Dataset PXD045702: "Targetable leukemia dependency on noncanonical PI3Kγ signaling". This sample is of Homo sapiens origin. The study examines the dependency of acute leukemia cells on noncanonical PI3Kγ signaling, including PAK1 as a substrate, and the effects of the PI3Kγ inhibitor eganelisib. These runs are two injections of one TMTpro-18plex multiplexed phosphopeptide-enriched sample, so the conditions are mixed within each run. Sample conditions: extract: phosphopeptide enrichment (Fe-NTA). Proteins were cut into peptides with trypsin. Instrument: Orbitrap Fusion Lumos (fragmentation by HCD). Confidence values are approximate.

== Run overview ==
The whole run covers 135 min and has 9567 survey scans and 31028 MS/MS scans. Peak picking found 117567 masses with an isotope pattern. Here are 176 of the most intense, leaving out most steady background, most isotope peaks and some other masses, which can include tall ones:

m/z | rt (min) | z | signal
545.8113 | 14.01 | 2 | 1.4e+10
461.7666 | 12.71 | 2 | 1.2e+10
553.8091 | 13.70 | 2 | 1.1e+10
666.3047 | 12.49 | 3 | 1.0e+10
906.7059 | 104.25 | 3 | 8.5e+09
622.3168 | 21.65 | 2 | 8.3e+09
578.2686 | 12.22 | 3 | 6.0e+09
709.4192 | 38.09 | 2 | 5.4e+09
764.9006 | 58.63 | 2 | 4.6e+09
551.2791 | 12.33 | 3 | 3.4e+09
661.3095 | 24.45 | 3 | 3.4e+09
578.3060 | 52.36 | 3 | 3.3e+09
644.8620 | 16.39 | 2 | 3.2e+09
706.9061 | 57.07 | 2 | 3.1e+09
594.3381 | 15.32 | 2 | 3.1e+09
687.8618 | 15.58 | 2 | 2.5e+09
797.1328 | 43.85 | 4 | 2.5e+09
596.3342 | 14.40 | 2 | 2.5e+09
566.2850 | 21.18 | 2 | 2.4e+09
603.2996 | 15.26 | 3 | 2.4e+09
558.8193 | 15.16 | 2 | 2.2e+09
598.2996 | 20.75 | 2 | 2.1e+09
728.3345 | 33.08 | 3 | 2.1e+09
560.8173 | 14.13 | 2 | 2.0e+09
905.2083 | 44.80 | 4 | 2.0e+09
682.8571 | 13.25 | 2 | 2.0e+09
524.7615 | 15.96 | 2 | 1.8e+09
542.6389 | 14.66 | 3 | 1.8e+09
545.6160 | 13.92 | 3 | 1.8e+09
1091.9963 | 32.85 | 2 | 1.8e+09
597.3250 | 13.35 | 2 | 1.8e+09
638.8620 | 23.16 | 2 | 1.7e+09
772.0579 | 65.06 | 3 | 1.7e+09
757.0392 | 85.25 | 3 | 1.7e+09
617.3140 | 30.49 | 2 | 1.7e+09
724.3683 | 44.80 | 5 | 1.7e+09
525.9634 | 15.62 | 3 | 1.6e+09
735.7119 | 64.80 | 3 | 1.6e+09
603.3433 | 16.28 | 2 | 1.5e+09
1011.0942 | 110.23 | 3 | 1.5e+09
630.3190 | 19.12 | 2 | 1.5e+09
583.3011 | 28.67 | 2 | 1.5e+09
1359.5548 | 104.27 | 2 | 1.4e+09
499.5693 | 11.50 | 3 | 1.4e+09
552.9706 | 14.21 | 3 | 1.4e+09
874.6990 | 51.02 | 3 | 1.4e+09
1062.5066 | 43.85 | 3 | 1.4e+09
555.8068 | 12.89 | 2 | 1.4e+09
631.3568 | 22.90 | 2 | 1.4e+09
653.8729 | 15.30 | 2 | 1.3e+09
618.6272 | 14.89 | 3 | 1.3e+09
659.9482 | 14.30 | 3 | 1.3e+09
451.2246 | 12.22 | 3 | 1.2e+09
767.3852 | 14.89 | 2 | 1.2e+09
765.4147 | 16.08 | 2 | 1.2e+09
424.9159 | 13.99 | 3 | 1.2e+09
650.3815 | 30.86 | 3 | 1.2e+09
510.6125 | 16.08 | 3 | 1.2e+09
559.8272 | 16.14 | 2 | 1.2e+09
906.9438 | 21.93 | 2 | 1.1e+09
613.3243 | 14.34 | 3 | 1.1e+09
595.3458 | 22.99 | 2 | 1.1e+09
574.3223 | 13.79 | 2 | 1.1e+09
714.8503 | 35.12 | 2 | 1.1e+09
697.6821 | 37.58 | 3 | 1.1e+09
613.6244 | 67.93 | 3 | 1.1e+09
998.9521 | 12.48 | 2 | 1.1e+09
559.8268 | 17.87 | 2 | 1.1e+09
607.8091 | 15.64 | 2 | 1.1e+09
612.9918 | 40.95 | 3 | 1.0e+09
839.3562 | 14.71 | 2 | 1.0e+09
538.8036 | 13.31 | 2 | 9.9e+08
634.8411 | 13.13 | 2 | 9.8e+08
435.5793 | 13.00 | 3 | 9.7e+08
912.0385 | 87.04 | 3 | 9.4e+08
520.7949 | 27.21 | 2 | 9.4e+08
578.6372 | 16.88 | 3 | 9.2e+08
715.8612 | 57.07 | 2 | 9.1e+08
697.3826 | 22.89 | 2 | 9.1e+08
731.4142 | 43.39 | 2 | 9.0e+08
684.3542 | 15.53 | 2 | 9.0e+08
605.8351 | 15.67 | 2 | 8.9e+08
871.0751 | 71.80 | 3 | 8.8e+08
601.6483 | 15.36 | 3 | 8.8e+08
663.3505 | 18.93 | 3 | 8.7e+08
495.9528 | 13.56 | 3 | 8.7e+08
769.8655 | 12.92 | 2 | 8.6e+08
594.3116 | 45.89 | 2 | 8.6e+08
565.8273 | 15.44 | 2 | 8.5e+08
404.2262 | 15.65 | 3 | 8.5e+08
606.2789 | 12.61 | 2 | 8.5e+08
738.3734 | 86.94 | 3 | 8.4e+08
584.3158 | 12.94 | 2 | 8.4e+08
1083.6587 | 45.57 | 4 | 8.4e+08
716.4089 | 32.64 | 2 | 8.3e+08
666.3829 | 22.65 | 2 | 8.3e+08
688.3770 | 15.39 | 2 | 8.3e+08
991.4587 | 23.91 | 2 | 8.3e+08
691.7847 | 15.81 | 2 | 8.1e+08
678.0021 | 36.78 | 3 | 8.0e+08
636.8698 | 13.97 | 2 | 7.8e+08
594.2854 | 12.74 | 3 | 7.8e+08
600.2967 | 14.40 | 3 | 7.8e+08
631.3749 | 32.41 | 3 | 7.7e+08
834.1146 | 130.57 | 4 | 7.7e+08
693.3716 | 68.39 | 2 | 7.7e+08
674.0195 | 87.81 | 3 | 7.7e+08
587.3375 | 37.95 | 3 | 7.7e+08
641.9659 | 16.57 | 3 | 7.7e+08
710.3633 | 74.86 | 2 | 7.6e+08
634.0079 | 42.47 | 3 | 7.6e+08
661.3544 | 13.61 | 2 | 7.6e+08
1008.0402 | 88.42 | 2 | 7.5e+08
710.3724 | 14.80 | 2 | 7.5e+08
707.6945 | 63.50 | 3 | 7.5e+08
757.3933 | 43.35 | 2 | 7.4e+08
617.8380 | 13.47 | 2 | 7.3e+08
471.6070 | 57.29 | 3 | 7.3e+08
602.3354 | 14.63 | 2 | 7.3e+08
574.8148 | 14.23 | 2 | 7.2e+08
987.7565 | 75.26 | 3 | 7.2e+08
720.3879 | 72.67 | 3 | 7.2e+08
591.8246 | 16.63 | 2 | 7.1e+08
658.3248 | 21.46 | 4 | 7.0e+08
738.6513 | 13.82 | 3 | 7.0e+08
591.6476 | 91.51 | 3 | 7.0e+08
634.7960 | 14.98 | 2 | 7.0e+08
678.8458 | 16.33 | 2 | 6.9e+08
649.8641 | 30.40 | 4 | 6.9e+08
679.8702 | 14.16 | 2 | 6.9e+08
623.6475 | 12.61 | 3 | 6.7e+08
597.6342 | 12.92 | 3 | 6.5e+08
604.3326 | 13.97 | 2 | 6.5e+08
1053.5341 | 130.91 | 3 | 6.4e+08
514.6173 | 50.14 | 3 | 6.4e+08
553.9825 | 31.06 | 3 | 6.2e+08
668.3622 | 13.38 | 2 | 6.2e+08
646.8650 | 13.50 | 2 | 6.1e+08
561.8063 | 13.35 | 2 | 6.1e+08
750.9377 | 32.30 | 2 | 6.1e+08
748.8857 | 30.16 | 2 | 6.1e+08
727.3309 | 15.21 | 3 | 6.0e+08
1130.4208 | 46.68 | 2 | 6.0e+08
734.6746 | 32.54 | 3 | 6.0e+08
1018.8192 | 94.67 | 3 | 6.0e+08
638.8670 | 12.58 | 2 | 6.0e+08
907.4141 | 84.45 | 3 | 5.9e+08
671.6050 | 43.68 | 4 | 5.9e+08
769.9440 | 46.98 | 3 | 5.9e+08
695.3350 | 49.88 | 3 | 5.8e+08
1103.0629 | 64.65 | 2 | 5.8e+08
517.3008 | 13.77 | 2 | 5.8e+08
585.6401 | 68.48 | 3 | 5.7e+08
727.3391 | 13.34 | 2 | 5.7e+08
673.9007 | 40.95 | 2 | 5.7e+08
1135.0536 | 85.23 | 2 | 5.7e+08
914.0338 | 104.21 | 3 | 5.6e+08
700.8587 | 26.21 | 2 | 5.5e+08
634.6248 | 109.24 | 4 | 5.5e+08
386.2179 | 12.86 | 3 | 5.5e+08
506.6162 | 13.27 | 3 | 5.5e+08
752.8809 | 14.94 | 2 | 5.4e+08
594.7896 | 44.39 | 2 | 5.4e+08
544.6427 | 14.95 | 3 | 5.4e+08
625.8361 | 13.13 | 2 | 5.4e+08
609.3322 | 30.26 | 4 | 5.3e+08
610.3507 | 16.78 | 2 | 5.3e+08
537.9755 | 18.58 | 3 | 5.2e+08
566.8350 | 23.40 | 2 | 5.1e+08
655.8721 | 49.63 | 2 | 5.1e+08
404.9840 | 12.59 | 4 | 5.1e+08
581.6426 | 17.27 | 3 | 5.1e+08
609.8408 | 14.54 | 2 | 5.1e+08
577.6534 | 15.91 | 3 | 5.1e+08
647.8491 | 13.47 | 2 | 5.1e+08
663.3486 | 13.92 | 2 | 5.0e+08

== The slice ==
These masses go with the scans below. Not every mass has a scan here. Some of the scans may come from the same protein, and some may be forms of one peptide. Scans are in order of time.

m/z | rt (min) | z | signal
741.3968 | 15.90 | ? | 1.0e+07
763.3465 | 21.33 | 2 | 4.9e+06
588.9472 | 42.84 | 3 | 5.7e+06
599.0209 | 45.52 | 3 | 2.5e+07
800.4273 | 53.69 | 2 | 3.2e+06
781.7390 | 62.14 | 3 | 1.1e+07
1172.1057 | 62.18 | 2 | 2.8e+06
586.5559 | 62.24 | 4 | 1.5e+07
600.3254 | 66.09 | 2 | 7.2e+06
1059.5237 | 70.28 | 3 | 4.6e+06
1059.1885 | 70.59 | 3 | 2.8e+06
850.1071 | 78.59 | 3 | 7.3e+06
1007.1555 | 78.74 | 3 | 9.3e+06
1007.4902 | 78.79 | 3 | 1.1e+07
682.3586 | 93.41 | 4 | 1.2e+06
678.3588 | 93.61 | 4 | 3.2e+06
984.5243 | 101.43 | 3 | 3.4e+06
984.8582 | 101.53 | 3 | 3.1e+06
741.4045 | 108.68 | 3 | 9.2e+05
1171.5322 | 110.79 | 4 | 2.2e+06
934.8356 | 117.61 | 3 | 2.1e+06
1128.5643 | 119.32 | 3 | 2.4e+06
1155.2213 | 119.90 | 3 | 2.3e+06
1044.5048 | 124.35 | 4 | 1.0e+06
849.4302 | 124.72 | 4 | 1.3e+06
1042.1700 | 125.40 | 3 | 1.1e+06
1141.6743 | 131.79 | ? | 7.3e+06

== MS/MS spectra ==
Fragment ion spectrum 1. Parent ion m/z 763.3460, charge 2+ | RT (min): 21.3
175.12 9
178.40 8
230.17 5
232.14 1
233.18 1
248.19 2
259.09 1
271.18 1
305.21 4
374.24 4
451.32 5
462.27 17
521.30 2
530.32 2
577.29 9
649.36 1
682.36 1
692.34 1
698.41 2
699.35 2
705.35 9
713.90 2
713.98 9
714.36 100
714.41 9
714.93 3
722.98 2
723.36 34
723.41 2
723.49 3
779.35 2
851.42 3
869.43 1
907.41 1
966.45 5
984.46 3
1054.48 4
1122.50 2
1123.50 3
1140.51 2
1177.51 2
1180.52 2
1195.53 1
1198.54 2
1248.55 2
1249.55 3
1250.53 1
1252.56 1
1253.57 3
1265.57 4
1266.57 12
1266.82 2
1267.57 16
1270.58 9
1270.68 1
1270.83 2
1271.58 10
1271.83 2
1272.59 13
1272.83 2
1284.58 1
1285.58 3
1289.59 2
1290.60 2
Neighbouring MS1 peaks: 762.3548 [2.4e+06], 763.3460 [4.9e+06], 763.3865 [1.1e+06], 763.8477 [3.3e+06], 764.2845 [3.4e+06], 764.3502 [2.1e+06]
Peaks accounted for: {"y1": 175.12, "y2-17": 271.18, "intact tag": 305.21, "y4": 462.27, "b2-98": 521.30, "y5": 577.29, "b3-98": 649.36, "precursor-98^2": 714.36, "y7": 779.35, "b5-98": 851.42, "y8": 907.41, "b6-98": 966.45, "y9": 1054.48, "b8-98": 1140.51}
Match: (+304.21)-S(+79.97)FQSDDSSLR [high, 99%]
Source protein: Mis18-binding protein 1 (MIS18BP1, Q6P0N0)

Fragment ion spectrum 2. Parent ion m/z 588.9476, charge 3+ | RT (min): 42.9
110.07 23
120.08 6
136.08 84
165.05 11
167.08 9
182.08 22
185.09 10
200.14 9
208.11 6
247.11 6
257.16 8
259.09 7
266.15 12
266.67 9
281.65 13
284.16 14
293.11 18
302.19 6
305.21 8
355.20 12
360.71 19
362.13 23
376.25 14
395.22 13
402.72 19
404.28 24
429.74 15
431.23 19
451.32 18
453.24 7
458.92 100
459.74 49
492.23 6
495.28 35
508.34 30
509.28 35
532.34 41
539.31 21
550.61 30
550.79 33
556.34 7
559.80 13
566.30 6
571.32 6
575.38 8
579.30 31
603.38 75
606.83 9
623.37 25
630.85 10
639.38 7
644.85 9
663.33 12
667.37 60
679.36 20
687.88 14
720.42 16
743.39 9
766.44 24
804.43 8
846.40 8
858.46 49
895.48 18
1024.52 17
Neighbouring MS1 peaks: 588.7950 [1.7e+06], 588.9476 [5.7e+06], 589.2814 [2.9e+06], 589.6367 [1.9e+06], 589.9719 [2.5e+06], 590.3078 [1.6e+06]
Peaks accounted for: {"imm. H": 110.07, "imm. Y": 136.08, "y1": 182.08, "y2-17": 293.11, "intact tag": 305.21, "b1": 376.25, "b4^2": 402.72, "b5^2": 431.23, "b6^2": 459.74, "b7^2": 509.28, "b2": 539.31, "b8-18^2": 550.79, "b8^2": 559.80, "b9-18^2": 579.30, "a3": 639.38, "b10^2": 644.85, "b3": 667.37, "b11-98^2": 679.36, "b12-98^2": 743.39, "b4": 804.43}
Match: (+304.21)-AYQHGGVTGLS(+79.97)QY [medium, 80%]; (+304.21)-AYQHGGVT(+79.97)GLSQY [very low, 15%]
Source protein: Regulator of nonsense transcripts 1 (UPF1, Q92900)

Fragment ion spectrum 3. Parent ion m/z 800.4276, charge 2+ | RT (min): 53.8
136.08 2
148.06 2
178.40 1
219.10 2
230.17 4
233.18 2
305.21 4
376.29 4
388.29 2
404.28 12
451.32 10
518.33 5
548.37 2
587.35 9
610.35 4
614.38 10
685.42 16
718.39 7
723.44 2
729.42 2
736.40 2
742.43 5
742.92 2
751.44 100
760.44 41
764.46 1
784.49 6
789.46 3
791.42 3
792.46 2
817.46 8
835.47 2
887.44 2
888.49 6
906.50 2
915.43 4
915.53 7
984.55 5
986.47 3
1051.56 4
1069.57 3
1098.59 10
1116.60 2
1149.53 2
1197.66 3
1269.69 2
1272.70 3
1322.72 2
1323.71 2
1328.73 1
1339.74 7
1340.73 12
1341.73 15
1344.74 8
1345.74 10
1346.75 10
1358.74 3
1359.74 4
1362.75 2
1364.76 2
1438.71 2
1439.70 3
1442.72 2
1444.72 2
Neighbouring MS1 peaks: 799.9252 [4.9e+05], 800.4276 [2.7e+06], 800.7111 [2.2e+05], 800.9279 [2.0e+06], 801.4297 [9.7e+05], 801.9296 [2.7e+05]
Peaks accounted for: {"imm. Y": 136.08, "intact tag": 305.21, "a1": 376.29, "b1": 404.28, "y1": 451.32, "b2": 518.33, "b3-98": 587.35, "y2": 614.38, "y3": 685.42, "b4-98": 718.39, "precursor-98^2": 751.44, "y4": 784.49, "precursor-18^2": 791.42, "b5-98": 817.46, "a5": 887.44, "b6-98": 888.49, "b5": 915.43, "y5": 915.53, "y6-98": 984.55, "b6": 986.47, "b7-98": 1051.56, "y7-98": 1098.59, "b7": 1149.53}
Match: (+304.21)-VNS(+79.97)MVAYK(+304.21) [high, 99%]
Source protein: Mitotic spindle assembly checkpoint protein MAD2A (MAD2L1, Q13257)

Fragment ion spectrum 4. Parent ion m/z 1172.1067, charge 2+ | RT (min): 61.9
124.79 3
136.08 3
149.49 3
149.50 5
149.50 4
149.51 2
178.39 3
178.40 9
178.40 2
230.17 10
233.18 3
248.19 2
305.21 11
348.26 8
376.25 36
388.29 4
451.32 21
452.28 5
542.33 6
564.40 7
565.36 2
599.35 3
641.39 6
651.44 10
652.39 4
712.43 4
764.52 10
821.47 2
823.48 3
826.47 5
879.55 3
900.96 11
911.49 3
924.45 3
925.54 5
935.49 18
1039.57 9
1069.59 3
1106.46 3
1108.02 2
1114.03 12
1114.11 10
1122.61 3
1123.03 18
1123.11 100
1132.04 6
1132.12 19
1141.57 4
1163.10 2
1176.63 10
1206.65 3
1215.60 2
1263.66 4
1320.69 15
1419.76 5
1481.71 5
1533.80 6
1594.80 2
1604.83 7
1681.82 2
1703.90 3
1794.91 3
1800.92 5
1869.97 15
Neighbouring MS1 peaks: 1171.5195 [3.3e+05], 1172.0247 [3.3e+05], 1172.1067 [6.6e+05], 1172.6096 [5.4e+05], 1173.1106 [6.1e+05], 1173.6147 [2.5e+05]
Peaks accounted for: {"intact tag": 305.21, "a1": 348.26, "b1": 376.25, "y1": 451.32, "b3-98": 542.33, "y2": 564.40, "b4-98": 641.39, "y3": 651.44, "b5-98": 712.43, "y4": 764.52, "b6-98": 826.47, "y5": 879.55, "b6": 924.45, "b7-98": 925.54, "y15-98^2": 935.49, "y6": 1039.57, "b9-98": 1069.59, "precursor-98^2": 1123.11, "precursor-18^2": 1163.10, "y7": 1176.63, "b10-98": 1206.65, "y8": 1263.66, "y9": 1320.69, "y10": 1419.76, "b12-98": 1481.71, "y11": 1533.80, "b13-98": 1594.80, "y12": 1604.83, "b14-98": 1681.82, "y13": 1703.90, "b15-98": 1794.91, "y15-98": 1869.97}
Match: (+304.21)-APS(+79.97)VANVGSHC(+57.02)DLSLK(+304.21) [high, 99%]
Source protein: Filamin-A (FLNA, P21333)

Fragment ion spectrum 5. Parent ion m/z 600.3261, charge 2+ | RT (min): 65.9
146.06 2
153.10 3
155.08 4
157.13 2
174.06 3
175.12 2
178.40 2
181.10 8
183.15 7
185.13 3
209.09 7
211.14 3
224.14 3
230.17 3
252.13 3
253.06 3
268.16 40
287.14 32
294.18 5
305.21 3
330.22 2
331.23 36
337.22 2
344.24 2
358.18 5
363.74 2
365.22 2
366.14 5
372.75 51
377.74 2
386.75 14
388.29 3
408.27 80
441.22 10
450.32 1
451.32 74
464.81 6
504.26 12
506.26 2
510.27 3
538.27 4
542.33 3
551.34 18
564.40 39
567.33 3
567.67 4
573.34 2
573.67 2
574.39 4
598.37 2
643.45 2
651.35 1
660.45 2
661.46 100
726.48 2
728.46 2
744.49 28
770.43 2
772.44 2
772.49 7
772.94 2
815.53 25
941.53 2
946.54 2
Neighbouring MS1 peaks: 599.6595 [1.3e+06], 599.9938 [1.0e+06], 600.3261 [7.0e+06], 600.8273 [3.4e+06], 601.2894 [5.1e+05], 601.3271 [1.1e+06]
Peaks accounted for: {"a1": 146.06, "internal IA-28": 157.13, "b1": 174.06, "internal PL-28": 183.15, "internal IA": 185.13, "internal PL": 211.14, "internal AT(+79.97)": 253.06, "b2": 287.14, "intact tag": 305.21, "b3": 358.18, "internal IAT(+79.97)": 366.14, "y4-98^2": 372.75, "y5-98^2": 408.27, "b4-98": 441.22, "y1": 451.32, "y6-98^2": 464.81, "b5-98": 538.27, "precursor-98^2": 551.34, "y2": 564.40, "y3-18": 643.45, "b6-98": 651.35, "y3": 661.46, "y4-98": 744.49, "y5-98": 815.53}
Match: (+42.01)-MIAT(+79.97)PLK(+304.21) [high, 99%]
Source protein: Mis18-binding protein 1 (MIS18BP1, Q6P0N0)

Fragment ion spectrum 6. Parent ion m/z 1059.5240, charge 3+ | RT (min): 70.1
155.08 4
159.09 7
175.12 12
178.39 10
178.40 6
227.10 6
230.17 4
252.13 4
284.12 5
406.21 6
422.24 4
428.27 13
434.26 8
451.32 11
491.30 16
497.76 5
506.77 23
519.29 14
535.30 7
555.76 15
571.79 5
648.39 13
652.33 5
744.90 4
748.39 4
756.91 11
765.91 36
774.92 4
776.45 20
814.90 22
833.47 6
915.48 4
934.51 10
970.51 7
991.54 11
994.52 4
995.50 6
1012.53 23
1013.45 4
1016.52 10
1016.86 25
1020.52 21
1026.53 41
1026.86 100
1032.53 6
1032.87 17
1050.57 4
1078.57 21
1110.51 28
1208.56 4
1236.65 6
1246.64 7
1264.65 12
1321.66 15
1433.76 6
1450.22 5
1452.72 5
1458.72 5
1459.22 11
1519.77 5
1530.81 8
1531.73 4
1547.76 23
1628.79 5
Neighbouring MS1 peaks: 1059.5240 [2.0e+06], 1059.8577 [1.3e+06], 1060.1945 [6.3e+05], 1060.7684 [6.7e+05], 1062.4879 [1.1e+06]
Peaks accounted for: {"internal GP": 155.08, "imm. W": 159.09, "y1": 175.12, "internal PE": 227.10, "internal PPG": 252.13, "internal GPE": 284.12, "internal PPGPG": 406.21, "internal PGPGI": 422.24, "y3": 428.27, "b1": 434.26, "y9-98^2": 506.77, "internal PPGPGI": 519.29, "b2": 535.30, "y9^2": 555.76, "b3": 648.39, "y15-98^2": 765.91, "b4": 776.45, "y15^2": 814.90, "b5": 833.47, "y8-98": 915.48, "b6": 934.51, "b7": 991.54, "y9-98": 1012.53, "y8": 1013.45, "precursor-98^3": 1026.53, "precursor-98^3 M+1": 1026.86, "a8": 1050.57, "b8": 1078.57, "y9": 1110.51, "a9": 1236.65, "b9-18": 1246.64, "b9": 1264.65, "b10": 1321.66, "y14-98": 1433.76, "a12": 1519.77, "y15-98": 1530.81, "y14": 1531.73, "b12": 1547.76, "y15": 1628.79}
Match: (+304.21)-ETIQGTGSWGPEPPGPGIPPAYSS(+79.97)PRR at M+1 [fairly high, 85%]; (+304.21)-ETIQGTGSWGPEPPGPGIPPAYS(+79.97)SPRR at M+1 [very low, 15%]
Source protein: Sentrin-specific protease 3 (SENP3, Q9H4L4)

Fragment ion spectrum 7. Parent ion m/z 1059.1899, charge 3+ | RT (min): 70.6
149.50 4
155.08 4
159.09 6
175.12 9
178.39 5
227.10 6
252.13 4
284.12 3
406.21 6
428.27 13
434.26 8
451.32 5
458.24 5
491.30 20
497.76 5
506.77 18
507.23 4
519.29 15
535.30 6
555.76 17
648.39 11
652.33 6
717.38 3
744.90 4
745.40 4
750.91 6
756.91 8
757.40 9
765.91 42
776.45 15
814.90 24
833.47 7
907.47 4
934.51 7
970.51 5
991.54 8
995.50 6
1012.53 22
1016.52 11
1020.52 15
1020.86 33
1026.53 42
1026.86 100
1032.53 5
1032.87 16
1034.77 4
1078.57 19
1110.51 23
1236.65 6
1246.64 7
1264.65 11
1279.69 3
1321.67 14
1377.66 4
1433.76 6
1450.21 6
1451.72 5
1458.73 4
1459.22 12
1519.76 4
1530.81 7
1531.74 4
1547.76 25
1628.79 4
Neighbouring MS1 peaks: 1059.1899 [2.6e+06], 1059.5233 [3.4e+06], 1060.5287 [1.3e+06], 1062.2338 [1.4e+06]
Peaks accounted for: {"internal GP": 155.08, "imm. W": 159.09, "y1": 175.12, "internal PE": 227.10, "internal PPG": 252.13, "internal GPE": 284.12, "internal PPGPG": 406.21, "y3": 428.27, "b1": 434.26, "y8-98^2": 458.24, "y9-98^2": 506.77, "y8^2": 507.23, "internal PPGPGI": 519.29, "b2": 535.30, "y9^2": 555.76, "b3": 648.39, "y14-98^2": 717.38, "y15-98^2": 765.91, "b4": 776.45, "y15^2": 814.90, "b5": 833.47, "y18-98^2": 907.47, "b6": 934.51, "b7": 991.54, "y9-98": 1012.53, "precursor-98^3": 1026.53, "precursor-98^3 M+1": 1026.86, "b8": 1078.57, "y9": 1110.51, "a9": 1236.65, "b9-18": 1246.64, "b9": 1264.65, "y12-98": 1279.69, "b10": 1321.67, "y12": 1377.66, "y14-98": 1433.76, "a12": 1519.76, "y15-98": 1530.81, "y14": 1531.74, "b12": 1547.76, "y15": 1628.79}
Match: (+304.21)-ETIQGTGSWGPEPPGPGIPPAYSS(+79.97)PRR [fairly high, 85%]; (+304.21)-ETIQGTGSWGPEPPGPGIPPAYS(+79.97)SPRR [very low, 15%]
Source protein: Sentrin-specific protease 3 (SENP3, Q9H4L4)

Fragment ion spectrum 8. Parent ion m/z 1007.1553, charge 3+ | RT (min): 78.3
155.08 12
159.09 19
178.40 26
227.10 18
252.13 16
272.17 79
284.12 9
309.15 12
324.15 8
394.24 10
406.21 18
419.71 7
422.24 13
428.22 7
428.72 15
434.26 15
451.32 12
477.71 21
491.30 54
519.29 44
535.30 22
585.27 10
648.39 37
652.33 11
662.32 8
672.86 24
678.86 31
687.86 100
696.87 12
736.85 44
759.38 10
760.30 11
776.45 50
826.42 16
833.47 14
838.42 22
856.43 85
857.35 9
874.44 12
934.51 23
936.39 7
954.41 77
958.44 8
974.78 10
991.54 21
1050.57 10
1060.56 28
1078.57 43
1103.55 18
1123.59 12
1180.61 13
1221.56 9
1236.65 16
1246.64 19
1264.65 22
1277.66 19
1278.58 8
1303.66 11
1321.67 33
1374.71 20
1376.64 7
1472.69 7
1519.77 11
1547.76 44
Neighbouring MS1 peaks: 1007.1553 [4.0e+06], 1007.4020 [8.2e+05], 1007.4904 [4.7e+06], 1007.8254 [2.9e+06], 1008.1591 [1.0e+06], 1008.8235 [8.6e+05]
Compared with scan 7, the neutral mass is about 156.10 Da lighter. Shared peaks include scan 7's b4, b5, b6, b7, b8, b9, b10 and b12. Moved by the same mass, divided by the ion's charge: that scan's y3 to 272.17 (y2 here), y9 to 954.41 (y8 here), y9^2 to 477.71 (y8^2 here), y12 to 1221.56 (y11 here), y15 to 1472.69 (y14 here).
Peaks accounted for: {"internal GP": 155.08, "imm. W": 159.09, "internal PE": 227.10, "internal PPG": 252.13, "y2": 272.17, "internal GPE": 284.12, "internal PGPG": 309.15, "internal PEP": 324.15, "internal PPGPG": 406.21, "internal PGPGI": 422.24, "y4-98": 428.22, "y8-98^2": 428.72, "b1": 434.26, "y8^2": 477.71, "internal PPGPGI": 519.29, "b2": 535.30, "b3": 648.39, "y6-98": 662.32, "y14-98^2": 687.86, "y14^2": 736.85, "y7-98": 759.38, "y6": 760.30, "b4": 776.45, "b5": 833.47, "y8-98": 856.43, "y7": 857.35, "b6": 934.51, "y8-18": 936.39, "y8": 954.41, "b7": 991.54, "a8": 1050.57, "b8-18": 1060.56, "b8": 1078.57, "y11-98": 1123.59, "y12-98": 1180.61, "y11": 1221.56, "a9": 1236.65, "b9-18": 1246.64, "b9": 1264.65, "y13-98": 1277.66, "y12": 1278.58, "b10-18": 1303.66, "b10": 1321.67, "y14-98": 1374.71, "y14": 1472.69, "a12": 1519.77, "b12": 1547.76}
Match: (+304.21)-ETIQGTGSWGPEPPGPGIPPAYSS(+79.97)PR [fairly high, 85%]; (+304.21)-ETIQGTGSWGPEPPGPGIPPAYS(+79.97)SPR [very low, 15%]
Source protein: Sentrin-specific protease 3 (SENP3, Q9H4L4)

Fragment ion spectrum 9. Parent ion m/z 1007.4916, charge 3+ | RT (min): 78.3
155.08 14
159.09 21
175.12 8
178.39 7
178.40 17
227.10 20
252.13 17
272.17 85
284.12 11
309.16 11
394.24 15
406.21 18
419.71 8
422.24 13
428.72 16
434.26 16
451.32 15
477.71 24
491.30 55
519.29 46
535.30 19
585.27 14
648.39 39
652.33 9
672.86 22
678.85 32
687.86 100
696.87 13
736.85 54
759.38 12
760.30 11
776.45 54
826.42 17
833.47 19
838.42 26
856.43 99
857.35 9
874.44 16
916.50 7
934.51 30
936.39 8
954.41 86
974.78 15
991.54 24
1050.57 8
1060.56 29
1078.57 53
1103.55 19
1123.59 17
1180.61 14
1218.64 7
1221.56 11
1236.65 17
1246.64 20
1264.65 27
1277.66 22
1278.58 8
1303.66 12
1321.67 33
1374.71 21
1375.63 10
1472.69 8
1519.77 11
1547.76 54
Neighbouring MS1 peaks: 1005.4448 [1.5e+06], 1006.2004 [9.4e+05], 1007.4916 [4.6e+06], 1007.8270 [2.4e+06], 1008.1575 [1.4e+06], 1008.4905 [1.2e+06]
Peaks accounted for: {"internal GP": 155.08, "imm. W": 159.09, "y1": 175.12, "internal PE": 227.10, "internal PPG": 252.13, "y2": 272.17, "internal GPE": 284.12, "internal PGPG": 309.16, "internal PPGPG": 406.21, "internal PGPGI": 422.24, "y8-98^2": 428.72, "b1": 434.26, "y8^2": 477.71, "internal PPGPGI": 519.29, "b2": 535.30, "b3": 648.39, "y14-98^2": 687.86, "y14^2": 736.85, "y7-98": 759.38, "y6": 760.30, "b4": 776.45, "b5": 833.47, "y8-98": 856.43, "y7": 857.35, "b6-18": 916.50, "b6": 934.51, "y8-18": 936.39, "y8": 954.41, "b7": 991.54, "a8": 1050.57, "b8-18": 1060.56, "b8": 1078.57, "y11-98": 1123.59, "y12-98": 1180.61, "y11": 1221.56, "a9": 1236.65, "b9-18": 1246.64, "b9": 1264.65, "y13-98": 1277.66, "y12": 1278.58, "b10-18": 1303.66, "b10": 1321.67, "y14-98": 1374.71, "y13": 1375.63, "y14": 1472.69, "a12": 1519.77, "b12": 1547.76}
Match: (+304.21)-ETIQGTGSWGPEPPGPGIPPAYSS(+79.97)PR at M+1 [medium, 80%]; (+304.21)-ETIQGTGSWGPEPPGPGIPPAYS(+79.97)SPR at M+1 [very low, 15%]
Source protein: Sentrin-specific protease 3 (SENP3, Q9H4L4)

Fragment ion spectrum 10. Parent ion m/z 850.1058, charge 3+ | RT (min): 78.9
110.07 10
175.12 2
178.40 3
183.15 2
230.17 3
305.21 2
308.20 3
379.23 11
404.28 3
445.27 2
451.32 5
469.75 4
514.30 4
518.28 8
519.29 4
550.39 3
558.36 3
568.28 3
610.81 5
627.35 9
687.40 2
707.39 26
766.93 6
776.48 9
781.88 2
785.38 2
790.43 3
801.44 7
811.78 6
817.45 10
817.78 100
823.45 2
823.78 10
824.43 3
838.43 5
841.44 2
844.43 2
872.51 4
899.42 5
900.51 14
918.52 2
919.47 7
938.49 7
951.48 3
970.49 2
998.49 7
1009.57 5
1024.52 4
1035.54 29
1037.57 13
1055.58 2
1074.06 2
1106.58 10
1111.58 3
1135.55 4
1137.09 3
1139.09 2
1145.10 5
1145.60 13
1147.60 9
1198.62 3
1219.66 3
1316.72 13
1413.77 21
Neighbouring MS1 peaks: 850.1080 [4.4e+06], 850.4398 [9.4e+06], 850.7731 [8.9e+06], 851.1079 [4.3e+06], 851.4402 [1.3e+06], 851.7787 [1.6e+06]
Peaks accounted for: {"imm. H": 110.07, "y1": 175.12, "intact tag": 305.21, "internal PPI": 308.20, "internal PPIA": 379.23, "b2-98": 445.27, "y8^2": 469.75, "y4": 514.30, "y9^2": 518.28, "b7-98^2": 519.29, "b3-98": 558.36, "b7^2": 568.28, "b4-98": 687.40, "y13^2": 707.39, "b4": 785.38, "b5-98": 801.44, "precursor-98^3": 817.45, "y7": 841.44, "precursor-17^3": 844.43, "b5": 899.42, "b6-98": 900.51, "y8": 938.49, "a6": 970.49, "b6": 998.49, "y9": 1035.54, "b7-98": 1037.57, "y10": 1106.58, "b7": 1135.55, "y11": 1219.66, "y12": 1316.72, "y13": 1413.77}
Match: (+304.21)-AS(+79.97)LENVHPPIAPPPTEIPER [high, 99%]
Source protein: E3 ubiquitin-protein ligase Hakai (CBLL1, Q75N03)

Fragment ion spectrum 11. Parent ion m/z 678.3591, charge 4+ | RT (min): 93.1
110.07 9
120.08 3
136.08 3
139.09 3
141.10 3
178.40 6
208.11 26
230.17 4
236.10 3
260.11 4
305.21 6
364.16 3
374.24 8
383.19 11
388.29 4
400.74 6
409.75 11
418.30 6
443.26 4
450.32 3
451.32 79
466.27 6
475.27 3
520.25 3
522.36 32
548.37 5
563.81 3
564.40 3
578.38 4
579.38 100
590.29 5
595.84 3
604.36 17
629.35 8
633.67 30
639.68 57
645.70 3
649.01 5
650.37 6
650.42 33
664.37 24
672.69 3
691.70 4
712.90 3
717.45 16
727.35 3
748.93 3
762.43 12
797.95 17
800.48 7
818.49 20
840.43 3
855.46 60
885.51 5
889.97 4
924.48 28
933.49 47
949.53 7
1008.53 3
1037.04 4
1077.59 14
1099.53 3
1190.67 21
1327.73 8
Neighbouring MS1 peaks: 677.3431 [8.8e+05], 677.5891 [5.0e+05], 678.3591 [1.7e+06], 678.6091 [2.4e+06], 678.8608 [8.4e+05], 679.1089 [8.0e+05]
Peaks accounted for: {"imm. H": 110.07, "internal MQ": 260.11, "intact tag": 305.21, "y5^2": 374.24, "internal PVAD": 383.19, "b1": 418.30, "y1": 451.32, "y2": 522.36, "y3": 579.38, "b3": 604.36, "y4": 650.42, "b9^2": 664.37, "b10^2": 712.90, "b4": 717.45, "b11^2": 762.43, "b12^2": 797.95, "b5-18": 800.48, "b5": 818.49, "b13^2": 855.46, "b14-18^2": 889.97, "b15-98^2": 933.49, "b6": 949.53, "b7": 1077.59, "b8": 1190.67, "b9": 1327.73}
Match: (+304.21)-LGELTMQLHPVADSS(+79.97)PAGAK(+304.21) [medium, 65%]; (+304.21)-LGELTMQLHPVADS(+79.97)SPAGAK(+304.21) [very low, 35%]
Source protein: BPTF-associated chromatin complex component 1 (BACC1, Q8IXM2)

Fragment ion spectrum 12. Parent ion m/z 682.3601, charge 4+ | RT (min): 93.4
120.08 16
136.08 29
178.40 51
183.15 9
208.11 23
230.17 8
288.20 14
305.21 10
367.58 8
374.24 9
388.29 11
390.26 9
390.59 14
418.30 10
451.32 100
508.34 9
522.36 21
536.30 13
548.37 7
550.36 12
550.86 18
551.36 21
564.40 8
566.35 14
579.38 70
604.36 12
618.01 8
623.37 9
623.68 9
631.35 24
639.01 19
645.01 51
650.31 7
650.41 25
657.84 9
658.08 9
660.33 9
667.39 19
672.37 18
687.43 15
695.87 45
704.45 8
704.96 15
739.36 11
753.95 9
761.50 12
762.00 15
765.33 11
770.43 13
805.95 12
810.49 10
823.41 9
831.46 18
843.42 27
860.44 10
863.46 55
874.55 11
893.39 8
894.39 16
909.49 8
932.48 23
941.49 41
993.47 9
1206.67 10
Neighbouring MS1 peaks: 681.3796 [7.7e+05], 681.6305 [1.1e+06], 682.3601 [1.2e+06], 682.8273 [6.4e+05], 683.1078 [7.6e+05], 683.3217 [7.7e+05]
Peaks accounted for: {"intact tag": 305.21, "y5^2": 374.24, "b1": 418.30, "y1": 451.32, "y2": 522.36, "y3": 579.38, "b3": 604.36, "y4": 650.41, "b9^2": 672.37, "b11^2": 770.43, "b12^2": 805.95, "b13^2": 863.46, "b15-98^2": 941.49, "b8": 1206.67}
Match: (+304.21)-LGELTM(+15.99)QLHPVADSS(+79.97)PAGAK(+304.21) [medium, 80%]; (+304.21)-LGELTM(+15.99)QLHPVADS(+79.97)SPAGAK(+304.21) [very low, 15%]
Source protein: BPTF-associated chromatin complex component 1 (BACC1, Q8IXM2)

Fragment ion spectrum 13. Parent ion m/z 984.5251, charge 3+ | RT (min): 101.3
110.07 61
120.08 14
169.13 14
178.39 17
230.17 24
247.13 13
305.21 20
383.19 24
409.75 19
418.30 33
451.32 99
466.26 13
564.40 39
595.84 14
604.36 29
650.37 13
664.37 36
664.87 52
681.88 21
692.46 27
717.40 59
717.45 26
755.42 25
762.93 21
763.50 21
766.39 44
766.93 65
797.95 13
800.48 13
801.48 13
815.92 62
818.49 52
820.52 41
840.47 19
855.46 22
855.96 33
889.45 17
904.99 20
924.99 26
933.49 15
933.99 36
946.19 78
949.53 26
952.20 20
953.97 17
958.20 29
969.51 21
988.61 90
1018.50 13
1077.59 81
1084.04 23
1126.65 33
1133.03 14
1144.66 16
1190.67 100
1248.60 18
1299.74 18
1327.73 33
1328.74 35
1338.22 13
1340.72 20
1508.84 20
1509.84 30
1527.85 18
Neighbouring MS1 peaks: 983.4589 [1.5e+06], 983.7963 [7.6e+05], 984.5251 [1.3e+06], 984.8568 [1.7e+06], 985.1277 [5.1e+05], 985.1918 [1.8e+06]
Peaks accounted for: {"imm. H": 110.07, "intact tag": 305.21, "internal PVAD": 383.19, "b1": 418.30, "y1": 451.32, "y2": 564.40, "b3": 604.36, "b9^2": 664.37, "b9^2 M+1": 664.87, "y3": 692.46, "b4": 717.45, "y4": 763.50, "b12^2": 797.95, "b5-18": 800.48, "b5-18 M+1": 801.48, "b5": 818.49, "y5": 820.52, "b13^2": 855.46, "b13^2 M+1": 855.96, "b15-98^2": 933.49, "b6": 949.53, "y7": 988.61, "b7": 1077.59, "y9-98": 1144.66, "b8": 1190.67, "a9": 1299.74, "b9": 1327.73, "b9 M+1": 1328.74}
Match: (+304.21)-LGELTMQLHPVADSS(+79.97)PAGAQIK(+304.21) [fairly high, 85%]; (+304.21)-LGELTMQLHPVADS(+79.97)SPAGAQIK(+304.21) [very low, 15%]
Source protein: a variant or close relative of BPTF-associated chromatin complex component 1 (BACC1, Q8IXM2)

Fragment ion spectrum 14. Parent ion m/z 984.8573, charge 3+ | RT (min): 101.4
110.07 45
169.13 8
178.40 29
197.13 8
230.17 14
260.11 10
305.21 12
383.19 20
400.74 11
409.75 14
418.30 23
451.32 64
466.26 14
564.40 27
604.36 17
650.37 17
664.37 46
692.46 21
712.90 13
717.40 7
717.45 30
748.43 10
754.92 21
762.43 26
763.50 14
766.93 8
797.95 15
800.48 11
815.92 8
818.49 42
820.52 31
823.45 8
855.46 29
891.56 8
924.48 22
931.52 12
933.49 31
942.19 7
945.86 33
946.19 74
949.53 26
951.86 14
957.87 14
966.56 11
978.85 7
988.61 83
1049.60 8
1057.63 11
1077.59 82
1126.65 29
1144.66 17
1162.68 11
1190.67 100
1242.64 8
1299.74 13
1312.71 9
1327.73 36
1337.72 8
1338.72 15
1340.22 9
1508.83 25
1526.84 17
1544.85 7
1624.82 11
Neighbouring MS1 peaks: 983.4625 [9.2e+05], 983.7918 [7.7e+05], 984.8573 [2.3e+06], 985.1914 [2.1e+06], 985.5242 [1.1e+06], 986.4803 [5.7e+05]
Peaks accounted for: {"imm. H": 110.07, "internal PV-28": 169.13, "internal PV": 197.13, "internal MQ": 260.11, "intact tag": 305.21, "internal PVAD": 383.19, "b1": 418.30, "y1": 451.32, "y2": 564.40, "b3": 604.36, "b9^2": 664.37, "y3": 692.46, "b10^2": 712.90, "b4": 717.45, "b11^2": 762.43, "y4": 763.50, "b12^2": 797.95, "b5-18": 800.48, "b5": 818.49, "y5": 820.52, "b13^2": 855.46, "y6": 891.56, "b6-18": 931.52, "b15-98^2": 933.49, "b6": 949.53, "precursor-98^3": 951.86, "precursor-17^3": 978.85, "y7": 988.61, "a7": 1049.60, "y8-98": 1057.63, "b7": 1077.59, "y9-98": 1144.66, "a8": 1162.68, "b8": 1190.67, "y9": 1242.64, "a9": 1299.74, "b9": 1327.73, "y13-98": 1526.84, "y13": 1624.82}
Match: (+304.21)-LGELTMQLHPVADSS(+79.97)PAGAQIK(+304.21) at M+1 [fairly high, 95%]
Source protein: a variant or close relative of BPTF-associated chromatin complex component 1 (BACC1, Q8IXM2)

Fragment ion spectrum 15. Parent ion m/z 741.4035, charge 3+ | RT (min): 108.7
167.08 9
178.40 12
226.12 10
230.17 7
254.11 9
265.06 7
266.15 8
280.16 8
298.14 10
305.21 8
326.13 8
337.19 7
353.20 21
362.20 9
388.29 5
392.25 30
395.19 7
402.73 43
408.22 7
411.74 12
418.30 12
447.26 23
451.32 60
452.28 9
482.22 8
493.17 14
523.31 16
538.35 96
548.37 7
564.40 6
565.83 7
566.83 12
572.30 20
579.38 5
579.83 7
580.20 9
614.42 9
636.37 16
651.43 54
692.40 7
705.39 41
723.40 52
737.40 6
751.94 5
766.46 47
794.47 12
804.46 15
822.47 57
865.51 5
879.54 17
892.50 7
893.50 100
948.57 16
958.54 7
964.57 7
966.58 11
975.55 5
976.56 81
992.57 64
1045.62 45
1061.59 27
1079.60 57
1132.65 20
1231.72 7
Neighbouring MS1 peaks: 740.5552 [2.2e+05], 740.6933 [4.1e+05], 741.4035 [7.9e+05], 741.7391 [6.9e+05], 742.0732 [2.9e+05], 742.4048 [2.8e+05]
Peaks accounted for: {"internal PS(+79.97)": 265.06, "intact tag": 305.21, "b1": 392.25, "y1": 451.32, "internal PS(+79.97)LD": 493.17, "y7-98^2": 523.31, "y2": 538.35, "y8-98^2": 566.83, "y7^2": 572.30, "b3": 636.37, "y3": 651.43, "b4-18": 705.39, "b4": 723.40, "y4": 766.46, "a5": 794.47, "b5-18": 804.46, "b5": 822.47, "a6": 865.51, "y5": 879.54, "b6": 893.50, "y6-98": 948.57, "a7": 964.57, "b7": 992.57, "y7-98": 1045.62, "b8-18": 1061.59, "b8": 1079.60, "y8-98": 1132.65, "y9-98": 1231.72}
Match: (+304.21)-SPFSVAVSPS(+79.97)LDLSK(+304.21) [high, 99%]
Source protein: Filamin-A (FLNA, P21333)

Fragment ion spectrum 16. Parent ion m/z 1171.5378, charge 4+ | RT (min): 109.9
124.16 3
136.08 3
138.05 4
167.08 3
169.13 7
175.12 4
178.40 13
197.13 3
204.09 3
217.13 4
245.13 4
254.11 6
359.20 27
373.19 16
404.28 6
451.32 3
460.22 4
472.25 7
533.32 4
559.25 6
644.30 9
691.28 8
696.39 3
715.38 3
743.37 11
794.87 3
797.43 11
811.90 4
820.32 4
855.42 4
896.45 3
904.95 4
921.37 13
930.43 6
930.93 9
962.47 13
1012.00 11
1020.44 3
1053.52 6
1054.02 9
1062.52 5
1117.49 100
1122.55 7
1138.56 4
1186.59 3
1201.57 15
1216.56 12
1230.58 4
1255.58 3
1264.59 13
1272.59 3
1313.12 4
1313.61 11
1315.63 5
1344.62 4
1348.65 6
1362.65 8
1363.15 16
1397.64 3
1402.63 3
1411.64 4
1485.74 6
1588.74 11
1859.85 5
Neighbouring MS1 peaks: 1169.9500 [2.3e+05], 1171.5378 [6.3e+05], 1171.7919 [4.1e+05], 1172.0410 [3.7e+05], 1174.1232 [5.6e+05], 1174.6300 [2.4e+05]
Peaks accounted for: {"imm. Y": 136.08, "internal PV-28": 169.13, "y1": 175.12, "internal PV": 197.13, "internal PF-28": 217.13, "internal PF": 245.13, "y3": 359.20, "internal PFQ": 373.19, "b1": 404.28, "internal SPFQ": 460.22, "internal PFQV": 472.25, "b2": 533.32, "y10^2": 559.25, "internal PSSPFQ": 644.30, "y6": 691.28, "b3": 696.39, "y14^2": 794.87, "b4": 797.43, "b11^2": 811.90, "y7": 820.32, "b12^2": 855.42, "b13^2": 904.95, "y8": 921.37, "y17^2": 930.43, "y17^2 M+1": 930.93, "b14^2": 962.47, "b15^2": 1012.00, "y9": 1020.44, "b16-18^2": 1053.52, "b16-18^2 M+1": 1054.02, "b16^2": 1062.52, "y10": 1117.49, "b7": 1186.59, "b18^2": 1201.57, "y11": 1216.56, "b20-98^2": 1264.59, "b21-98^2": 1313.12, "b21-98^2 M+1": 1313.61, "b8": 1315.63, "y12": 1344.62, "b22-98^2": 1362.65, "b22-98^2 M+1": 1363.15, "b22-18^2": 1402.63, "b22^2": 1411.64, "b10": 1485.74, "y14": 1588.74, "y17": 1859.85}
Match: (+304.21)-VEYTPYEEGLHSVDVTYDGS(+79.97)PVPSSPFQVPVTEGC(+57.02)DPSR at M+2 [fairly high, 95%]
Source protein: Filamin-A (FLNA, P21333)

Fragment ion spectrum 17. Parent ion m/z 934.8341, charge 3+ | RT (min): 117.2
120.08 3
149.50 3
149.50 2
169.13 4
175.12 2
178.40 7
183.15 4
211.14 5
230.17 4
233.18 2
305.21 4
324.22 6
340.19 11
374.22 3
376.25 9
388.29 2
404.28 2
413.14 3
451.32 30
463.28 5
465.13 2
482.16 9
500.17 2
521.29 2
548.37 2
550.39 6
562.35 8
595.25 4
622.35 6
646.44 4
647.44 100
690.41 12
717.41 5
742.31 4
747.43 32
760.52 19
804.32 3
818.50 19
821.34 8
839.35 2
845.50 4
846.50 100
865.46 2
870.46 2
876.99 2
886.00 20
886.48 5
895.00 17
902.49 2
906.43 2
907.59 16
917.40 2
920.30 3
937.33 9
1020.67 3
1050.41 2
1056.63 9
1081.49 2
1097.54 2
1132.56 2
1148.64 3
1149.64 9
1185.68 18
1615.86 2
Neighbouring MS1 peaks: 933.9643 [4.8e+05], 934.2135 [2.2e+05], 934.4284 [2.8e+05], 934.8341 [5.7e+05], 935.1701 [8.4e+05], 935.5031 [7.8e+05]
Peaks accounted for: {"imm. F": 120.08, "internal PL-28": 183.15, "internal PL": 211.14, "intact tag": 305.21, "y3^2": 324.22, "internal PLE": 340.19, "b1": 376.25, "y1": 451.32, "b2": 463.28, "y2": 550.39, "b3": 562.35, "y3": 647.44, "b4": 690.41, "b5": 747.43, "y4": 760.52, "a6": 818.50, "b6": 846.50, "y5": 907.59, "y6": 1020.67, "b8": 1056.63, "b9": 1185.68}
Match: (+304.21)-ASVQGVPLESS(+79.97)NNDIFLPVK(+304.21) [low, 60%]; (+304.21)-ASVQGVPLES(+79.97)SNNDIFLPVK(+304.21) [low, 40%]
Source protein: Mis18-binding protein 1 (MIS18BP1, Q6P0N0)

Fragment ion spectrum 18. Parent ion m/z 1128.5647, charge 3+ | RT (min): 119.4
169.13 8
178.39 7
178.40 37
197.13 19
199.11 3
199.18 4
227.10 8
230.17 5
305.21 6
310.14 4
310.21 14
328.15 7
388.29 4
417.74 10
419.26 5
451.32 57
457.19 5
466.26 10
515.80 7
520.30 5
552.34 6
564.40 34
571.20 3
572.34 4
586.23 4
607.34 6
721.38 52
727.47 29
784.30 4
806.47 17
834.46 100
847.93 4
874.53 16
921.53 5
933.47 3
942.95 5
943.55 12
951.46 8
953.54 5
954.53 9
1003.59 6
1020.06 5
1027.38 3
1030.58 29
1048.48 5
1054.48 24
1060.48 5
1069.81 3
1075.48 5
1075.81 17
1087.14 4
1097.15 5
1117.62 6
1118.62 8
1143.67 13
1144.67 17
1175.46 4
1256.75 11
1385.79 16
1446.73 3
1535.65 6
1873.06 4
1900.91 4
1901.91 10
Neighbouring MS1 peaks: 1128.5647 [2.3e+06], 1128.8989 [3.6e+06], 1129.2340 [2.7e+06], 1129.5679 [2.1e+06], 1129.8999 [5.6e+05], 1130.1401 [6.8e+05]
Peaks accounted for: {"internal PV-28": 169.13, "internal PV": 197.13, "internal EP-28": 199.11, "internal EP": 227.10, "intact tag": 305.21, "internal PET-18": 310.14, "internal IPV": 310.21, "internal PET": 328.15, "b1": 419.26, "y1": 451.32, "internal EPET": 457.19, "b2": 520.30, "internal PVILE": 552.34, "y2": 564.40, "internal PETEE": 586.23, "b3": 607.34, "b4": 721.38, "y3": 727.47, "a5": 806.47, "b5": 834.46, "y4": 874.53, "y5": 1003.59, "b7": 1030.58, "y6": 1117.62, "y6 M+1": 1118.62, "b8": 1143.67, "b8 M+1": 1144.67, "b9": 1256.75, "b10": 1385.79, "y13-98": 1900.91, "y13-98 M+1": 1901.91}
Match: (+304.21)-NTSNIPVILEPETEES(+79.97)ENEFYIK(+304.21) [medium, 75%]; (+304.21)-NTSNIPVILEPET(+79.97)EESENEFYIK(+304.21) [very low, 20%]
Source protein: Mis18-binding protein 1 (MIS18BP1, Q6P0N0)

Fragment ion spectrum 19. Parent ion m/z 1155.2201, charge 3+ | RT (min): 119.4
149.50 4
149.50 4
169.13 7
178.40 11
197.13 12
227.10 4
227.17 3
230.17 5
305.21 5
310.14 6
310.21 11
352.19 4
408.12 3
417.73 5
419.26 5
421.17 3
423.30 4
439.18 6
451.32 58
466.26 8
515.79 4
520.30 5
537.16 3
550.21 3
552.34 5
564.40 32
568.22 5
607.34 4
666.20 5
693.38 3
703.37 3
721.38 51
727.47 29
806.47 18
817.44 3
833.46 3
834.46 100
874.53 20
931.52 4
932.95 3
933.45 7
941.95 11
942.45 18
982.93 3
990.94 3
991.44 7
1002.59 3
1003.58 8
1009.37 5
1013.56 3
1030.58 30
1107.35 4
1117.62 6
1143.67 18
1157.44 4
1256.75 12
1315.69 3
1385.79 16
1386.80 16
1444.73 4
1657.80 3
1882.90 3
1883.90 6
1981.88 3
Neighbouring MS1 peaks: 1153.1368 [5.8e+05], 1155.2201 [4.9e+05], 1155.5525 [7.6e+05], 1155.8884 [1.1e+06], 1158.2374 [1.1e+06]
Peaks accounted for: {"internal PV-28": 169.13, "internal PV": 197.13, "internal EP": 227.10, "internal IL": 227.17, "intact tag": 305.21, "internal IPV": 310.21, "internal PET(+79.97)": 408.12, "b1": 419.26, "internal IPVI": 423.30, "y1": 451.32, "b2": 520.30, "internal EPET(+79.97)": 537.16, "internal PVILE": 552.34, "y2": 564.40, "b3": 607.34, "internal PET(+79.97)EE": 666.20, "a4": 693.38, "b4-18": 703.37, "b4": 721.38, "y3": 727.47, "a5": 806.47, "b5-17": 817.44, "b5": 834.46, "y4": 874.53, "b6": 931.52, "y13-98^2": 990.94, "y13-98^2 M+1": 991.44, "a7": 1002.59, "y5": 1003.58, "b7-17": 1013.56, "b7": 1030.58, "y6": 1117.62, "b8": 1143.67, "b9": 1256.75, "y8-98": 1315.69, "b10": 1385.79, "b10 M+1": 1386.80, "y9-98": 1444.73}
Match: (+304.21)-NTSNIPVILEPET(+79.97)EES(+79.97)ENEFYIK(+304.21) [high, 99%]
Source protein: Mis18-binding protein 1 (MIS18BP1, Q6P0N0)

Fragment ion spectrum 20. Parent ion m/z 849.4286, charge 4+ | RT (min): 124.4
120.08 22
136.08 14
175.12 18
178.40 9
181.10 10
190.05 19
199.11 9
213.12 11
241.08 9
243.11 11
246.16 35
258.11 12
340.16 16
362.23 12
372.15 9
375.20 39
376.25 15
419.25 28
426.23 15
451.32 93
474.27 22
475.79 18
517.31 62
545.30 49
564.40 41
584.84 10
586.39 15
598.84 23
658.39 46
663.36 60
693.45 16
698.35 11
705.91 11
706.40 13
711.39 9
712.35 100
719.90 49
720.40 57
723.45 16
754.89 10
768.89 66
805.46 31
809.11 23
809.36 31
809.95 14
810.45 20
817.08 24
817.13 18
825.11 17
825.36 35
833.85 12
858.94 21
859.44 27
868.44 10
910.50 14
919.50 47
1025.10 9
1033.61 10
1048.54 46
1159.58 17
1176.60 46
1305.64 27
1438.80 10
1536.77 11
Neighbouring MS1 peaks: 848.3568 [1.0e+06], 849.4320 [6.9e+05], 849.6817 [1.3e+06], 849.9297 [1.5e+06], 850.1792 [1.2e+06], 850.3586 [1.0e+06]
Peaks accounted for: {"imm. F": 120.08, "imm. Y": 136.08, "y1": 175.12, "internal PT-18": 181.10, "internal PT": 199.11, "internal NQ": 243.11, "y2": 246.16, "internal QE": 258.11, "b4^2": 362.23, "internal NQE": 372.15, "y3": 375.20, "b1": 376.25, "b5^2": 419.25, "internal PTLN": 426.23, "y4": 474.27, "b6^2": 475.79, "b7-98^2": 517.31, "y5": 545.30, "b3": 586.39, "b8-98^2": 598.84, "y6": 658.39, "b9-98^2": 663.36, "b9^2": 712.35, "b10-98^2": 719.90, "b10-98^2 M+1": 720.40, "b4": 723.45, "b10^2": 768.89, "y7": 805.46, "b12-18^2": 858.94, "b12-18^2 M+1": 859.44, "y8": 919.50, "b7-98": 1033.61, "y9": 1048.54, "y10-17": 1159.58, "y10": 1176.60, "y11": 1305.64, "b10-98": 1438.80, "b10": 1536.77}
Match: (+304.21)-APLHNLT(+79.97)YELPTLNQEQENFLAVEAR [high, 99%]
Source protein: Mis18-binding protein 1 (MIS18BP1, Q6P0N0)

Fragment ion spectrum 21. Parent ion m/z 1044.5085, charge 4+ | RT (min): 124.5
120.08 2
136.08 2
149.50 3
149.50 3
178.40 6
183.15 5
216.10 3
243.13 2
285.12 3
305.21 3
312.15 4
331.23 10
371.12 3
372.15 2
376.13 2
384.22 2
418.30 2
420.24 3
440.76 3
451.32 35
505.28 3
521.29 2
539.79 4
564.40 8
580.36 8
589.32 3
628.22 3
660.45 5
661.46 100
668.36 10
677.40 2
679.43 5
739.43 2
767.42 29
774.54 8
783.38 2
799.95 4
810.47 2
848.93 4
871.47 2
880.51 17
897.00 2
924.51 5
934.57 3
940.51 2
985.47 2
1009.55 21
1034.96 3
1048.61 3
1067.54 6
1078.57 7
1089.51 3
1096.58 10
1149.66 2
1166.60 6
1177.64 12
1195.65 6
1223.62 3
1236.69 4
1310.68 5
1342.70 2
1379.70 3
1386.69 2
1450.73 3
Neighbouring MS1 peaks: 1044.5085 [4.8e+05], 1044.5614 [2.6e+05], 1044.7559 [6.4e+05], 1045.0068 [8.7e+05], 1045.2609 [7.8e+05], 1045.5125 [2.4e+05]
Peaks accounted for: {"imm. F": 120.08, "internal NT": 216.10, "internal LE": 243.13, "intact tag": 305.21, "y3^2": 331.23, "internal TNC(+57.02)": 376.13, "b1": 420.24, "y1": 451.32, "b2": 521.29, "y2": 564.40, "y3": 661.46, "b3": 668.36, "a4": 739.43, "b4": 767.42, "y4": 774.54, "b5": 880.51, "y5": 934.57, "b6": 1009.55, "y6": 1048.61, "b7-18": 1078.57, "b7": 1096.58, "y7": 1149.66, "b8-18": 1177.64, "b8": 1195.65, "y8": 1236.69, "b9": 1310.68, "b10-98": 1379.70, "b11-98": 1450.73}
Match: (+304.21)-DTFVLESVDS(+79.97)ADEQFQNTNAETLSTNC(+57.02)IPIK(+304.21) [fairly high, 95%]
Source protein: Mis18-binding protein 1 (MIS18BP1, Q6P0N0)

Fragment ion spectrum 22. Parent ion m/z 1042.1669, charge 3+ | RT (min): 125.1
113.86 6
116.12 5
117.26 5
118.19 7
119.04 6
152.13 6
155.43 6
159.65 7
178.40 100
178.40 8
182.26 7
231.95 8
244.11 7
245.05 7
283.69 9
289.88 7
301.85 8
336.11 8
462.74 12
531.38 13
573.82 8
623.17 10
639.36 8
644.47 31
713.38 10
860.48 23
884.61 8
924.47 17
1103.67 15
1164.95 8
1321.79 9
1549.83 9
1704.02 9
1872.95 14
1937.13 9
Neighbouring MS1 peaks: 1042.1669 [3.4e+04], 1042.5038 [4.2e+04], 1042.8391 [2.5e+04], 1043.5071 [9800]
Peaks accounted for: {"y5^2": 462.74, "b2": 531.38, "b3": 644.47, "y3": 713.38, "y5-64": 860.48, "y5": 924.47, "b7": 1103.67}
Match: (+304.21)-ILLPSFQDS(+79.97)EDDDDILPNM(+15.99)DK(+304.21) [fairly high, 85%]; other [very low, 15%]
Source protein: Mis18-binding protein 1 (MIS18BP1, Q6P0N0)

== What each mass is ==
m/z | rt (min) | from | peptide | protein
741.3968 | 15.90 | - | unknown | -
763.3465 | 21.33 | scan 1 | (+304.21)-S(+79.97)FQSDDSSLR | MIS18BP1
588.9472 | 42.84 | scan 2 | (+304.21)-AYQHGGVTGLS(+79.97)QY (site uncertain) | UPF1
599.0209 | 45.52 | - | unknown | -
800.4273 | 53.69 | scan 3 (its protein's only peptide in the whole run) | (+304.21)-VNS(+79.97)MVAYK(+304.21) | MAD2L1 (rests on one peptide)
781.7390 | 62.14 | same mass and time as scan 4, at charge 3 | (+304.21)-APS(+79.97)VANVGSHC(+57.02)DLSLK(+304.21) | FLNA
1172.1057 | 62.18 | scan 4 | (+304.21)-APS(+79.97)VANVGSHC(+57.02)DLSLK(+304.21) | FLNA
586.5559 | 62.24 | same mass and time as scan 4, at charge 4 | (+304.21)-APS(+79.97)VANVGSHC(+57.02)DLSLK(+304.21) | FLNA
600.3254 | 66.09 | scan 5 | (+42.01)-MIAT(+79.97)PLK(+304.21) | MIS18BP1
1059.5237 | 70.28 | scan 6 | (+304.21)-ETIQGTGSWGPEPPGPGIPPAYSS(+79.97)PRR at M+1 (site uncertain) | SENP3
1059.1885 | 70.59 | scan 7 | (+304.21)-ETIQGTGSWGPEPPGPGIPPAYSS(+79.97)PRR (site uncertain) | SENP3
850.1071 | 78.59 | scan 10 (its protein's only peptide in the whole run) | (+304.21)-AS(+79.97)LENVHPPIAPPPTEIPER | CBLL1 (rests on one peptide)
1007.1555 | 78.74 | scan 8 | (+304.21)-ETIQGTGSWGPEPPGPGIPPAYSS(+79.97)PR (site uncertain) | SENP3
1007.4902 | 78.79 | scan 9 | (+304.21)-ETIQGTGSWGPEPPGPGIPPAYSS(+79.97)PR at M+1 (site uncertain) | SENP3
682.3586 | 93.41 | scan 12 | (+304.21)-LGELTM(+15.99)QLHPVADSS(+79.97)PAGAK(+304.21) (site uncertain) | BACC1
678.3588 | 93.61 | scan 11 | (+304.21)-LGELTMQLHPVADSS(+79.97)PAGAK(+304.21) (site uncertain) | BACC1
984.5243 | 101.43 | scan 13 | (+304.21)-LGELTMQLHPVADSS(+79.97)PAGAQIK(+304.21) (site uncertain) | a variant or close relative of BACC1
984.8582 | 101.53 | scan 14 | (+304.21)-LGELTMQLHPVADSS(+79.97)PAGAQIK(+304.21) at M+1 | a variant or close relative of BACC1
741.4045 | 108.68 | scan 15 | (+304.21)-SPFSVAVSPS(+79.97)LDLSK(+304.21) | FLNA
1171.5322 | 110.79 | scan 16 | (+304.21)-VEYTPYEEGLHSVDVTYDGS(+79.97)PVPSSPFQVPVTEGC(+57.02)DPSR at M+2 | FLNA
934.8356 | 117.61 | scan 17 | (+304.21)-ASVQGVPLESS(+79.97)NNDIFLPVK(+304.21) (site uncertain) | MIS18BP1
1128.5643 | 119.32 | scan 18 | (+304.21)-NTSNIPVILEPETEES(+79.97)ENEFYIK(+304.21) (site uncertain) | MIS18BP1
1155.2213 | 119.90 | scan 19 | (+304.21)-NTSNIPVILEPET(+79.97)EES(+79.97)ENEFYIK(+304.21) | MIS18BP1
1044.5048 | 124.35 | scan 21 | (+304.21)-DTFVLESVDS(+79.97)ADEQFQNTNAETLSTNC(+57.02)IPIK(+304.21) | MIS18BP1
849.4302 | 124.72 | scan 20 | (+304.21)-APLHNLT(+79.97)YELPTLNQEQENFLAVEAR | MIS18BP1
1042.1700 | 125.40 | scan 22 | (+304.21)-ILLPSFQDS(+79.97)EDDDDILPNM(+15.99)DK(+304.21) | MIS18BP1
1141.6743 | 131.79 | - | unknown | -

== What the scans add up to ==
- Scans 1, 5, 17, 18, 19, 20, 21 and 22: 7 peptides of Mis18-binding protein 1 (MIS18BP1, Q6P0N0). These scans cover residues 1-7, 172-201, 212-237, 266-296, 809-831 and 1000-1020 of its 1132 residues.
- Scans 4, 15 and 16: 3 peptides of Filamin-A (FLNA, P21333). These scans cover residues 959-973, 1319-1357 and 2150-2165 of its 2647 residues.
- Scans 6, 7, 8 and 9: 2 peptides of Sentrin-specific protease 3 (SENP3, Q9H4L4). These scans cover residues 3-29 of its 574 residues.
- Scans 11, 12, 13 and 14: 2 peptides of BPTF-associated chromatin complex component 1 (BACC1, Q8IXM2) or of its close relatives.